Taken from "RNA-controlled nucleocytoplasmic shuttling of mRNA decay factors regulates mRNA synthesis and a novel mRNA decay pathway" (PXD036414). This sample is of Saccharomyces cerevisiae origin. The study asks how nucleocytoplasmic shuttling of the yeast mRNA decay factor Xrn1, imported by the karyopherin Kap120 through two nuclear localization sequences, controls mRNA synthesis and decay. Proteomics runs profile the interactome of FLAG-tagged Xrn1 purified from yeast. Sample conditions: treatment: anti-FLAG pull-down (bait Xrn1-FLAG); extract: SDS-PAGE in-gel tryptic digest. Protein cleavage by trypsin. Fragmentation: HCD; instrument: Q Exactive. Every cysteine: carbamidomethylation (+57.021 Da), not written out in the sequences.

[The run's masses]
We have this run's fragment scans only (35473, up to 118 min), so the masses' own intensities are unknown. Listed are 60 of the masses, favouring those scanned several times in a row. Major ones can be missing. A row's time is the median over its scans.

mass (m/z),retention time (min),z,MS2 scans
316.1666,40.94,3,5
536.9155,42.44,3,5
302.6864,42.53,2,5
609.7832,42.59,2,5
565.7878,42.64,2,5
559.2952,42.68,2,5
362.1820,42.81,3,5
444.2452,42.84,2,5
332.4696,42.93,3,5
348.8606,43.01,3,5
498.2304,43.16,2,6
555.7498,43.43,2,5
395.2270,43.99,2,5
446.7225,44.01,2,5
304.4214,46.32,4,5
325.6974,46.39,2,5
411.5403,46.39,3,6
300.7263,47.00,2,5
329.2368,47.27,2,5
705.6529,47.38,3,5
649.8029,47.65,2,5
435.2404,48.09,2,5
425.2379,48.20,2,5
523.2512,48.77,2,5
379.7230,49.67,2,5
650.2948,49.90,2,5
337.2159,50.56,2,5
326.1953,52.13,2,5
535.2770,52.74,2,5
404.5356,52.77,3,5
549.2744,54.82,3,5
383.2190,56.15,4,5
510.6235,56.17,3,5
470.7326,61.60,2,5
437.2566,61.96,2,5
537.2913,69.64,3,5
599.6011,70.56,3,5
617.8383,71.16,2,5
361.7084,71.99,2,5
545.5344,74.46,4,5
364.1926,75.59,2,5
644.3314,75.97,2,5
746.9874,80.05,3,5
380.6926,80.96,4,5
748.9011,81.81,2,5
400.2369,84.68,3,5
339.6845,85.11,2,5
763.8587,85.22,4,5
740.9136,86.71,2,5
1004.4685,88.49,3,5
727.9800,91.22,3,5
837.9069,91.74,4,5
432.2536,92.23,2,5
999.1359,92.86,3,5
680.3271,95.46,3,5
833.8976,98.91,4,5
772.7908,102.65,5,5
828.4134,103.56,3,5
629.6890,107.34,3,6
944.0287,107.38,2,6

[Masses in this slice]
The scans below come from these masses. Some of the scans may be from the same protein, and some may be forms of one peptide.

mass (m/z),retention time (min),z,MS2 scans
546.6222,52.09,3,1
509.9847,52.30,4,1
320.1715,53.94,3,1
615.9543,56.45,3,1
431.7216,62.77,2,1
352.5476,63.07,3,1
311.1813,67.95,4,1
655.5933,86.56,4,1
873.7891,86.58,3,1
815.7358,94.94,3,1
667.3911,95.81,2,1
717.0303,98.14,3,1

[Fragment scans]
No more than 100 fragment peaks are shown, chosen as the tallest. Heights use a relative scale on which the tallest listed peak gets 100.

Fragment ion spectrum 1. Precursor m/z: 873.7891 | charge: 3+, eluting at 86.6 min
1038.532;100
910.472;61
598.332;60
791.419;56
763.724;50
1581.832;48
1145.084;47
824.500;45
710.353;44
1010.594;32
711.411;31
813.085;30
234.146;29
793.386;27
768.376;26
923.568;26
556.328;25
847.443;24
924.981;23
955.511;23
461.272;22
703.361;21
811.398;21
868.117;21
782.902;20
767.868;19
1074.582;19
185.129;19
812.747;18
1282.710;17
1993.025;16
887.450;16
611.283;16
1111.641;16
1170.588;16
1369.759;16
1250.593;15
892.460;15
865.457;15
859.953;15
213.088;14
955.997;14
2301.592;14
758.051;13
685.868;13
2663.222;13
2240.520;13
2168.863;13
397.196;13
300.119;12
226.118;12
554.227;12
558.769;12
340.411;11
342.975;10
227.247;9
Leading candidate: KGDYFVTVQPDSGNTSVLIHQVSK
Assignment confidence: very strong
Source protein: Ribosome biogenesis protein ERB1 (ERB1, Q04660)
What each peak is:
234.146 y2 +SK
461.272 y4 +QV
598.332 y5 +H
711.411 y6 +I
824.500 y7 +L
923.568 y8 +V
1010.594 y9 +S
1111.641 y10 +T
556.328 y10++
1282.710 y12 +GN
1369.759 y13 +S
1581.832 y15 +PD
791.419 y15++
955.511 y18++ +TVQ
611.283 b5
710.353 b6 +V
811.398 b7 +T
910.472 b8 +V
1038.532 b9 +Q
1250.593 b11 +PD
782.902 y15-NH3++
793.386 b7-H2O
397.196 b7-H2O++
892.460 b8-H2O
868.117 precursor-NH3+++
213.088 internal-PD
226.118 internal-QP
300.119 internal-PDS

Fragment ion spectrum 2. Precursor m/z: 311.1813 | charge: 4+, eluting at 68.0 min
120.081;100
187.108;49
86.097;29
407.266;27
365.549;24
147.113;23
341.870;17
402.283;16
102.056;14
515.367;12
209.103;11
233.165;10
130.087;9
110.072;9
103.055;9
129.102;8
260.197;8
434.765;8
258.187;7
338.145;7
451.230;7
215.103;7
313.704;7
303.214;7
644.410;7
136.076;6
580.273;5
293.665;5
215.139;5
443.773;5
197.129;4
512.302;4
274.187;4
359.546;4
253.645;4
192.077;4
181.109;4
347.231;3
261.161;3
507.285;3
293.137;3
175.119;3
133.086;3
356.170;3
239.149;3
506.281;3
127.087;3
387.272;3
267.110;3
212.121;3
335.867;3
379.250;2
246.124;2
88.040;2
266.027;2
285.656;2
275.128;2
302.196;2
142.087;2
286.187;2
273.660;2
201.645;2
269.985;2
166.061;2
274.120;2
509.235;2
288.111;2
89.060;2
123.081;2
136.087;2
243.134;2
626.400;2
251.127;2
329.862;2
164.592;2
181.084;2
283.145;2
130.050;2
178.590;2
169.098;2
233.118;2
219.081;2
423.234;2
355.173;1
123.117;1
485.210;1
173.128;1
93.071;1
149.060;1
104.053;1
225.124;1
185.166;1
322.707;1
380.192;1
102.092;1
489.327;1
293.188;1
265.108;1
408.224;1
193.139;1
Leading candidate: FAHEIELVRK
Assignment confidence: very strong
Source protein: Aspartate--tRNA ligase, cytoplasmic (DPS1, P04802)
What each peak is:
147.113 y1 +K
303.214 y2 +R
402.283 y3 +V
201.645 y3++
515.367 y4 +L
258.187 y4++
644.410 y5 +E
322.707 y5++
379.250 y6++ +I
443.773 y7++ +E
512.302 y8++ +H
341.870 y8+++
365.549 y9+++ +A
356.170 b3 +FAH
178.590 b3++
485.210 b4 +E
129.102 y1-H2O
130.087 y1-NH3
286.187 y2-NH3
626.400 y5-H2O
313.704 y5-H2O++
434.765 y7-H2O++
355.173 b6-H2O++
181.109 internal-AH-CO
209.103 internal-AH
215.139 internal-EI-CO
225.124 internal-EI-H2O
243.134 internal-EI
267.110 internal-HE
338.145 internal-AHE
380.192 internal-HEI
451.230 internal-AHEI
509.235 internal-HEIE
86.097 immonium L/I
102.056 immonium E
110.072 immonium H
120.081 immonium F

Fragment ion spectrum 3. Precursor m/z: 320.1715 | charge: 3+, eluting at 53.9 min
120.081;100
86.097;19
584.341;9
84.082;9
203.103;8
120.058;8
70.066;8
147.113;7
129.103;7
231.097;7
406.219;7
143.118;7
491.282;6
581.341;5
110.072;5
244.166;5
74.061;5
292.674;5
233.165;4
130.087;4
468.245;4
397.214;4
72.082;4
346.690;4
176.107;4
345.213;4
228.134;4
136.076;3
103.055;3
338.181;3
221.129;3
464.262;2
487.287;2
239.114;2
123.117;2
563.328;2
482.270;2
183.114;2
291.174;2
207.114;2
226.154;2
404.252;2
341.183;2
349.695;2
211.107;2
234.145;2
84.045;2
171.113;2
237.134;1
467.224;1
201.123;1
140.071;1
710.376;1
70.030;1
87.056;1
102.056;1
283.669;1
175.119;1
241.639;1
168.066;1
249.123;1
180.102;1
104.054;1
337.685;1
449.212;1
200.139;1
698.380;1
Leading candidate: FTEVHTPK
Assignment confidence: very strong
Source protein: Aspartate--tRNA ligase, cytoplasmic (DPS1, P04802)
What each peak is:
147.113 y1 +K
74.061 y1++
244.166 y2 +P
345.213 y3 +T
482.270 y4 +H
241.639 y4++
581.341 y5 +V
291.174 y5++
710.376 y6 +E
406.219 y7++ +T
249.123 b2 +FT
129.103 y1-H2O
130.087 y1-NH3
226.154 y2-H2O
464.262 y4-H2O
563.328 y5-H2O
346.690 y6-H2O++
397.214 y7-H2O++
221.129 a2
203.103 internal-TE-CO
231.097 internal-TE
237.134 internal-VH
239.114 internal-HT
338.181 internal-VHT
467.224 internal-TEVH
70.066 immonium P
72.082 immonium V
84.045 immonium E-H2O
84.082 immonium K-NH3
102.056 immonium E
110.072 immonium H
120.081 immonium F

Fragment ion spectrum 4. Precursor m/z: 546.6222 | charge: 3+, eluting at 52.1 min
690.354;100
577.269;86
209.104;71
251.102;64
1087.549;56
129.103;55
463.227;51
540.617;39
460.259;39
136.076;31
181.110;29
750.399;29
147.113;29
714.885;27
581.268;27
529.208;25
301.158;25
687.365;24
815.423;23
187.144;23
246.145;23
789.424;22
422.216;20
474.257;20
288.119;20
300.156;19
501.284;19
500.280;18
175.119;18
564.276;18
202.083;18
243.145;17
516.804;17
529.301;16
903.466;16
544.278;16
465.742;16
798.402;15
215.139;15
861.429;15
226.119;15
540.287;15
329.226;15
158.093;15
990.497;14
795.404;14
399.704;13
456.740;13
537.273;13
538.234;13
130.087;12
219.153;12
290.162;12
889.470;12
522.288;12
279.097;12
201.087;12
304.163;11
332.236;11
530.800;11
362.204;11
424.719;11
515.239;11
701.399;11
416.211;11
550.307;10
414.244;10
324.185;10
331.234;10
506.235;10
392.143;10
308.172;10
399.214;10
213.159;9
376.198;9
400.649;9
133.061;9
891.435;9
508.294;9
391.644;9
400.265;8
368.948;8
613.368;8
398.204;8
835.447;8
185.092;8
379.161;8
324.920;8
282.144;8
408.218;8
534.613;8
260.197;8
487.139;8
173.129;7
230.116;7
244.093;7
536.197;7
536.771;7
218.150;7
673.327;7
Leading candidate: HAVNKPSNVLNSSNR selected as M+1
Assignment confidence: very strong
Source protein: 56 kDa U1 small nuclear ribonucleoprotein component (SNU56, Q03782)
What each peak is:
175.119 y1 +R
376.198 y3 +SN
463.227 y4 +S
577.269 y5 +N
690.354 y6 +L
789.424 y7 +V
903.466 y8 +N
990.497 y9 +S
1087.549 y10 +P
544.278 y10++
714.885 y13++ +VNK
750.399 y14++ +A
209.104 b2 +HA
308.172 b3 +V
422.216 b4 +N
550.307 b5 +K
324.185 b6++ +P
424.719 b8++ +SN
474.257 b9++ +V
530.800 b10++ +L
158.093 y1-NH3
673.327 y6-NH3
290.162 b3-H2O
416.211 b8-NH3++
465.742 b9-NH3++
522.288 b10-NH3++
181.110 a2
540.287 precursor-H2O+++
540.617 precursor-NH3+++
185.092 internal-PS
202.083 internal-SN
213.159 internal-VL
243.145 internal-NK
398.204 internal-PSNV

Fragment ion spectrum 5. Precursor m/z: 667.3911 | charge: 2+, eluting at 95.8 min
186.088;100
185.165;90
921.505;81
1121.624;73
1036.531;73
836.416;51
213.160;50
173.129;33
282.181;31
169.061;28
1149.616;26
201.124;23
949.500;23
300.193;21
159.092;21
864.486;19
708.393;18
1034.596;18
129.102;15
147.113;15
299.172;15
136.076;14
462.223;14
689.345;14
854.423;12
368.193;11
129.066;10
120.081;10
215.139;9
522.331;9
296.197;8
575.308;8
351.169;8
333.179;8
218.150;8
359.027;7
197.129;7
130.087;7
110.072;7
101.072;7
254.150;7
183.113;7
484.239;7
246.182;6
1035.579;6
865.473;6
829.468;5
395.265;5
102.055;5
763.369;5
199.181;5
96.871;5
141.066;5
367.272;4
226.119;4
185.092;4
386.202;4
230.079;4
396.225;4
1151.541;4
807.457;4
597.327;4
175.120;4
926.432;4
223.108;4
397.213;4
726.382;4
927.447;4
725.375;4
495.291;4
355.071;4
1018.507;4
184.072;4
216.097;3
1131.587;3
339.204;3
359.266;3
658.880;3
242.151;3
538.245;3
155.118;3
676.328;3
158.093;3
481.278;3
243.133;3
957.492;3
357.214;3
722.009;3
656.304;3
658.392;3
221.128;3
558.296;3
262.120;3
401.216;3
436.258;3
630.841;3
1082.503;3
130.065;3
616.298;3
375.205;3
Leading candidate: VISIGGVGEYIVK
Assignment confidence: very strong
Source protein: 56 kDa U1 small nuclear ribonucleoprotein component (SNU56, Q03782)
What each peak is:
147.113 y1 +K
246.182 y2 +V
359.266 y3 +I
522.331 y4 +Y
708.393 y6 +GE
807.457 y7 +V
864.486 y8 +G
921.505 y9 +G
1034.596 y10 +I
1121.624 y11 +S
213.160 b2 +VI
300.193 b3 +S
129.102 y1-H2O
130.087 y1-NH3
282.181 b3-H2O
395.265 b4-H2O
185.165 a2
658.392 precursor-H2O++
658.880 precursor-NH3++
102.055 immonium E
136.076 immonium Y
Another precursor seems to contribute: GQISIFNIEDAK, charge 2, m/z 667.85; its peaks: b2 186.088, y2 218.150, b3 299.172, y3 333.179, b4 386.202, y4 462.223, y5 575.308, y6 689.345, y7 836.416, y8 949.500, y9 1036.531, y10 1149.616

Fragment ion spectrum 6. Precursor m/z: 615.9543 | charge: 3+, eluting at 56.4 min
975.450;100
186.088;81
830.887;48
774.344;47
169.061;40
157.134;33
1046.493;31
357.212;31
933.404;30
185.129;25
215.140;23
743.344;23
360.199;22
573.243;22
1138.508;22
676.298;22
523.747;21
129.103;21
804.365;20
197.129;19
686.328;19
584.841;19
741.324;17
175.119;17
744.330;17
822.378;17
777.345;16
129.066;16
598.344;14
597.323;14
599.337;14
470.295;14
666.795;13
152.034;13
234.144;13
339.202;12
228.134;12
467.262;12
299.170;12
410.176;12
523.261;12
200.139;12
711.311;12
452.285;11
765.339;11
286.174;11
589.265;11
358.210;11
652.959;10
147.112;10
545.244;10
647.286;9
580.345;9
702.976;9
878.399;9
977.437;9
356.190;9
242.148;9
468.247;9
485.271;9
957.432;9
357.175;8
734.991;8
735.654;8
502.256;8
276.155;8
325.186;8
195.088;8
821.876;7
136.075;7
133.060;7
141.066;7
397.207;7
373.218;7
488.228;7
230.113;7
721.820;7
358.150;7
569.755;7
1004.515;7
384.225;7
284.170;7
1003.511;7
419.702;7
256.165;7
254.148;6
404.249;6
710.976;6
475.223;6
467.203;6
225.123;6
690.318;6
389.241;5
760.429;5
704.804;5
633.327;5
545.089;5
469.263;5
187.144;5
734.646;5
Leading candidate: GQLSQGHYPTTSNDGQR
Assignment confidence: very strong
Source protein: 56 kDa U1 small nuclear ribonucleoprotein component (SNU56, Q03782)
What each peak is:
175.119 y1 +R
360.199 y3 +GQ
475.223 y4 +D
589.265 y5 +N
676.298 y6 +S
777.345 y7 +T
878.399 y8 +T
975.450 y9 +P
488.228 y9++
1138.508 y10 +Y
569.755 y10++
666.795 y12++ +GH
774.344 y14++ +SQ
830.887 y15++ +L
186.088 b2 +GQ
299.170 b3 +L
686.328 b13++
957.432 y9-H2O
721.820 y13-H2O++
765.339 y14-H2O++
821.876 y15-H2O++
822.378 y15-NH3++
169.061 b2-NH3
358.150 internal-GHY
410.176 internal-SQGH
136.075 immonium Y

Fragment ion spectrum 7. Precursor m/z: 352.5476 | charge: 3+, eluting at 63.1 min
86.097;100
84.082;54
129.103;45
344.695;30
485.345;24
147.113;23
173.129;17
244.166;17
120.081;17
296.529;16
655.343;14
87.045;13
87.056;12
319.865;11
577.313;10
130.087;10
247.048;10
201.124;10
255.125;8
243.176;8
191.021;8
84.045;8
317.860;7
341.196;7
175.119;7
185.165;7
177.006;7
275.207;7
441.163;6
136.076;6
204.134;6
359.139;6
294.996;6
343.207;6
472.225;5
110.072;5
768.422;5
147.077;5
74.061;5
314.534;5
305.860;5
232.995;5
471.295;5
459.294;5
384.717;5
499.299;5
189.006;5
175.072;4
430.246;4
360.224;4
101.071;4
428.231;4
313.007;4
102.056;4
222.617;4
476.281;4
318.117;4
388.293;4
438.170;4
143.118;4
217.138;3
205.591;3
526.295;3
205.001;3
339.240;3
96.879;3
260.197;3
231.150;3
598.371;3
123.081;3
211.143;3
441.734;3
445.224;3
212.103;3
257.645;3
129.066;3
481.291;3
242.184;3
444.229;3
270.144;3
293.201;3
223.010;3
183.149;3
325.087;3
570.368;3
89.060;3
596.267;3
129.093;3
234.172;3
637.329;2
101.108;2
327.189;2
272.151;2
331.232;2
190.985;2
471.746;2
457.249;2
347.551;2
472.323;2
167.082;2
Leading candidate: NPM[Oxidation]IVPLKK
Assignment confidence: strong
Source protein: Ribosome biogenesis protein ERB1 (ERB1, Q04660)
What each peak is:
147.113 y1 +K
74.061 y1++
275.207 y2 +K
388.293 y3 +L
485.345 y4 +P
243.176 y4++
471.295 y8++
314.534 y8+++
212.103 b2 +NP
359.139 b3 +M[Oxidation]
472.225 b4 +I
129.103 y1-H2O
130.087 y1-NH3
87.056 a1
444.229 a4
339.240 internal-PLK
457.249 internal-PM[Oxidation]IV
84.082 immonium K-NH3
86.097 immonium L/I
101.108 immonium K

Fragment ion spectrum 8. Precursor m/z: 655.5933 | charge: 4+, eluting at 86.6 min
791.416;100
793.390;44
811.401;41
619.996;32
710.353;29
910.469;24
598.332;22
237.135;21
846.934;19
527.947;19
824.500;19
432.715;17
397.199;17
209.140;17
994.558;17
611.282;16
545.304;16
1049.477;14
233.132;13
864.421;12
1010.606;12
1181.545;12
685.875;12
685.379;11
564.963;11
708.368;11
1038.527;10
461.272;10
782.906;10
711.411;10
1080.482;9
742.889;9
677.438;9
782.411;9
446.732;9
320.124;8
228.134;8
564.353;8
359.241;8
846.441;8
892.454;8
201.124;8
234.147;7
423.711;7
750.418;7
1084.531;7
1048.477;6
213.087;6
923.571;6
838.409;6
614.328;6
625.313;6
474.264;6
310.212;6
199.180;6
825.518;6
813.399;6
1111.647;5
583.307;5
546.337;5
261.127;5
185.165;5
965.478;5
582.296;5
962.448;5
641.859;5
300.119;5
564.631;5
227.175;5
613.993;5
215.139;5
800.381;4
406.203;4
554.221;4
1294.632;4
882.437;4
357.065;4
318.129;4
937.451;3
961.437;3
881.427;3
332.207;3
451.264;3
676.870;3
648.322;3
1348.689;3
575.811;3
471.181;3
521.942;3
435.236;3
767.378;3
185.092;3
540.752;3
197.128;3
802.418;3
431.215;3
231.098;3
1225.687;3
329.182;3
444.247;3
The same neutral mass as scan 1, at another charge and at about the same time. The peaks in common include that scan's y4, y5, y6, y7, y8, y9, y10 and y15++.
Leading candidate: KGDYFVTVQPDSGNTSVLIHQVSK
Assignment confidence: very strong
Source protein: Ribosome biogenesis protein ERB1 (ERB1, Q04660)
What each peak is:
234.147 y2 +SK
461.272 y4 +QV
598.332 y5 +H
711.411 y6 +I
824.500 y7 +L
923.571 y8 +V
1010.606 y9 +S
1111.647 y10 +T
1225.687 y11 +N
641.859 y12++ +G
685.379 y13++ +S
742.889 y14++ +D
791.416 y15++ +P
527.947 y15+++
611.282 b5
710.353 b6 +V
811.401 b7 +T
406.203 b7++
910.469 b8 +V
1038.527 b9 +Q
444.247 y4-NH3
676.870 y13-NH3++
782.411 y15-H2O++
782.906 y15-NH3++
846.441 y16-H2O++
846.934 y16-NH3++
793.390 b7-H2O
397.199 b7-H2O++
892.454 b8-H2O
446.732 b8-H2O++
185.092 internal-PD-CO
199.180 internal-LI-CO
201.124 internal-VT
213.087 internal-PD
227.175 internal-LI
228.134 internal-VQ
300.119 internal-PDS
329.182 internal-TVQ
471.181 internal-PDSGN
685.875 y13++ iso1

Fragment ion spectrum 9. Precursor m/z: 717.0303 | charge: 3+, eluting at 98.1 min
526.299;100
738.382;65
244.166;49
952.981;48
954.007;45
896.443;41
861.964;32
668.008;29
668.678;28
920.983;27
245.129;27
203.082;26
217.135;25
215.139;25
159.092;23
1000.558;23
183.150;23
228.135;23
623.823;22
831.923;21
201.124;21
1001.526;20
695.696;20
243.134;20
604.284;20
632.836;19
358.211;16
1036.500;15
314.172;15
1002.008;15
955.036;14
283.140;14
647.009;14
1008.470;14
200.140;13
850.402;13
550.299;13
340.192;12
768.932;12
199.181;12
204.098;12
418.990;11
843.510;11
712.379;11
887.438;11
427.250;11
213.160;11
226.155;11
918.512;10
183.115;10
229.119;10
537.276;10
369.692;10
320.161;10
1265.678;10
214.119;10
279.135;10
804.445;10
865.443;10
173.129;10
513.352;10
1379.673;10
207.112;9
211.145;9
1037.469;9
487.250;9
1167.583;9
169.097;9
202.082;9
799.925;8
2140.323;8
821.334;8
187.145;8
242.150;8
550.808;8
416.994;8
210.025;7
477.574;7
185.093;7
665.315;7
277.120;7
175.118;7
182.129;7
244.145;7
Leading candidate: FPLEIRPFYTM[Oxidation]PDPANPK
Assignment confidence: very strong
Source protein: Aspartate--tRNA ligase, cytoplasmic (DPS1, P04802)
What each peak is:
244.166 y2 +PK
526.299 y5 +PAN
738.382 y7 +PD
369.692 y7++
831.923 y14++
952.981 y16++ +LE
1001.526 y17++ +P
668.008 y17+++
245.129 b2 +FP
358.211 b3 +L
487.250 b4 +E
427.250 b7++ +IRP
1000.558 b8 +F
632.836 b10++ +YT
896.443 b15++
1002.008 b17++ +NP
226.155 y2-H2O
799.925 y14-CH4SO++
920.983 y16-CH4SO++
623.823 b10-H2O++
887.438 b15-H2O++
217.135 a2
695.696 precursor-CH4SO+++
283.140 internal-PAN

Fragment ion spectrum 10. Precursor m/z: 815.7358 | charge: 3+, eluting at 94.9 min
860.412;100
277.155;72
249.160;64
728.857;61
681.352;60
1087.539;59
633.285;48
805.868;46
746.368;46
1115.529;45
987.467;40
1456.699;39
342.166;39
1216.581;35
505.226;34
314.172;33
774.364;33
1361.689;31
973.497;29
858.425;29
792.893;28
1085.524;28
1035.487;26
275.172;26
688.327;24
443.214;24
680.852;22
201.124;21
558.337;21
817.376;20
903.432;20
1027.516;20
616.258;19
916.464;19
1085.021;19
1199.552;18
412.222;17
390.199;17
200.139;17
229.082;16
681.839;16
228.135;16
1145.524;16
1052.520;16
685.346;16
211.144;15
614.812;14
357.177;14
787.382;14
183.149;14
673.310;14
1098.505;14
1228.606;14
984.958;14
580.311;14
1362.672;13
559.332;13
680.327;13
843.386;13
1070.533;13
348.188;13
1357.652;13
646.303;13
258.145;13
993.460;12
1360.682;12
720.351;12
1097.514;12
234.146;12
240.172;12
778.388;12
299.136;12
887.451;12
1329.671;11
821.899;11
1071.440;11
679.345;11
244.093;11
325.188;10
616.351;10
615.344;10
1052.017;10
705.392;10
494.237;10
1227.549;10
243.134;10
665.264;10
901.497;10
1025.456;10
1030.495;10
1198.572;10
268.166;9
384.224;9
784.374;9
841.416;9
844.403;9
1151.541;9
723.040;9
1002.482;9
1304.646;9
Leading candidate: LYVTYFEGDEKLGLEPDTEAR
Assignment confidence: strong
Source protein: Alanine--tRNA ligase, mitochondrial (ALA1, P40825)
What each peak is:
688.327 y6
817.376 y7 +E
987.467 y9 +GL
494.237 y9++
679.345 y12++ +EKL
903.432 y16++
984.958 y17++ +Y
1035.487 y18++ +T
1085.021 y19++ +V
277.155 b2 +LY
673.310 b11++
249.160 a2
1085.524 y19++ iso1

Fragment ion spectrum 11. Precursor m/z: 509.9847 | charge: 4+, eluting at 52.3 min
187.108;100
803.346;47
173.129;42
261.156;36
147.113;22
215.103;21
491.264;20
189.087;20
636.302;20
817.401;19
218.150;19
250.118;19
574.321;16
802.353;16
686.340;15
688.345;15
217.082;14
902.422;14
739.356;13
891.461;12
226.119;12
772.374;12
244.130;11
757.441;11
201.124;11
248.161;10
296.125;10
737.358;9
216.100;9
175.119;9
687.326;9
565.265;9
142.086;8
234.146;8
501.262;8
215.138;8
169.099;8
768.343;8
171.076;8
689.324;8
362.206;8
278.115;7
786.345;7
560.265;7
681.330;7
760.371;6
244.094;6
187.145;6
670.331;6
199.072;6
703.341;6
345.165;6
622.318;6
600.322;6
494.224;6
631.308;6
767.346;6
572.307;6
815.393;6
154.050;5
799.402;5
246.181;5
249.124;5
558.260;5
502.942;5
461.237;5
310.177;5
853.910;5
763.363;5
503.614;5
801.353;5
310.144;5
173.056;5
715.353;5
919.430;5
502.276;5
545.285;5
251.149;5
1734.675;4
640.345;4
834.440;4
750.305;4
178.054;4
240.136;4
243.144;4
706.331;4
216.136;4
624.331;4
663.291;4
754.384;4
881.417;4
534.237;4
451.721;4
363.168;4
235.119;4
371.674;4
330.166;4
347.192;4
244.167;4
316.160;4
Leading candidate: SENYNADKNVSESSEHVK
Assignment confidence: very strong
Source protein: U1 small nuclear ribonucleoprotein component SNU71 (SNU71, P53207)
What each peak is:
147.113 y1 +K
246.181 y2 +V
686.340 y6
815.393 y7 +E
902.422 y8 +S
451.721 y8++
622.318 y11++ +KNV
715.353 y13++ +AD
772.374 y14++ +N
853.910 y15++ +Y
217.082 b2 +SE
763.363 y14-H2O++
199.072 b2-H2O
189.087 a2

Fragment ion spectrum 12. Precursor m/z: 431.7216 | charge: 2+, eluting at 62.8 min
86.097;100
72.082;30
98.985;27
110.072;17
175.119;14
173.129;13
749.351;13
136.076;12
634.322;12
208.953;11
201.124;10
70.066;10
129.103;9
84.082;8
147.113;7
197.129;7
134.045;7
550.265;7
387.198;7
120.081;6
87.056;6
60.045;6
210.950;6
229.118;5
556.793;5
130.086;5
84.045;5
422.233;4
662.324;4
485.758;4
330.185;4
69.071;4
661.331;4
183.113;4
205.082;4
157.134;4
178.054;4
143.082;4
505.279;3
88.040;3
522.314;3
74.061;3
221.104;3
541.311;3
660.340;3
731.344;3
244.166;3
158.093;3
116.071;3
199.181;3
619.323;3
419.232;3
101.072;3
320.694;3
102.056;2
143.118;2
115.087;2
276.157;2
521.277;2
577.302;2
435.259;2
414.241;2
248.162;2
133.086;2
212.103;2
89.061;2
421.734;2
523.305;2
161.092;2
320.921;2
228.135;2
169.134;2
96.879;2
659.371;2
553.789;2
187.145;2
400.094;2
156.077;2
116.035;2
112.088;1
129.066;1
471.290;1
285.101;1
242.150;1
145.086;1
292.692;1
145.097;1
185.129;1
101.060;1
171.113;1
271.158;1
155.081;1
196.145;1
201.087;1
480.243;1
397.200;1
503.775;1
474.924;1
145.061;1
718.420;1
Leading candidate: IDGPGFEK
Assignment confidence: very strong
Source protein: Alanine--tRNA ligase, mitochondrial (ALA1, P40825)
What each peak is:
147.113 y1 +K
276.157 y2 +E
480.243 y4 +GF
577.302 y5 +P
634.322 y6 +G
749.351 y7 +D
229.118 b2 +ID
129.103 y1-H2O
130.086 y1-NH3
731.344 y7-H2O
201.124 a2
212.103 internal-GPG
70.066 immonium P
84.045 immonium E-H2O
84.082 immonium K-NH3
86.097 immonium L/I
88.040 immonium D
102.056 immonium E
120.081 immonium F

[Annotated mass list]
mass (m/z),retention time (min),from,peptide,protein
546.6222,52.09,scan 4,HAVNKPSNVLNSSNR selected as M+1,SNU56
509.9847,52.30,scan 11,SENYNADKNVSESSEHVK,SNU71
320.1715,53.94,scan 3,FTEVHTPK,DPS1
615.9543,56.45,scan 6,GQLSQGHYPTTSNDGQR,SNU56
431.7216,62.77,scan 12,IDGPGFEK,ALA1
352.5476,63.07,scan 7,NPM[Oxidation]IVPLKK,ERB1
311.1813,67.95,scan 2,FAHEIELVRK,DPS1
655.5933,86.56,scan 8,KGDYFVTVQPDSGNTSVLIHQVSK,ERB1
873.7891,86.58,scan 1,KGDYFVTVQPDSGNTSVLIHQVSK,ERB1
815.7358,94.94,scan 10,LYVTYFEGDEKLGLEPDTEAR,ALA1
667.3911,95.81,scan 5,VISIGGVGEYIVK,SNU56
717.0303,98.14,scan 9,FPLEIRPFYTM[Oxidation]PDPANPK,DPS1

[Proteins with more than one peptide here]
- Scans 1, 7 and 8: 2 peptides of Ribosome biogenesis protein ERB1 (ERB1, Q04660). These scans cover residues 605-628 and 761-769 of its 807 residues.
- Scans 2, 3 and 9: 3 peptides of Aspartate--tRNA ligase, cytoplasmic (DPS1, P04802). These scans cover residues 267-274, 373-382 and 448-465 of its 557 residues.
- Scans 4, 5 and 6: 3 peptides of 56 kDa U1 small nuclear ribonucleoprotein component (SNU56, Q03782). These scans cover residues 17-33, 338-352 and 469-481 of its 492 residues.
- Scans 10 and 12: 2 peptides of Alanine--tRNA ligase, mitochondrial (ALA1, P40825). These scans cover residues 162-182 and 468-475 of its 983 residues.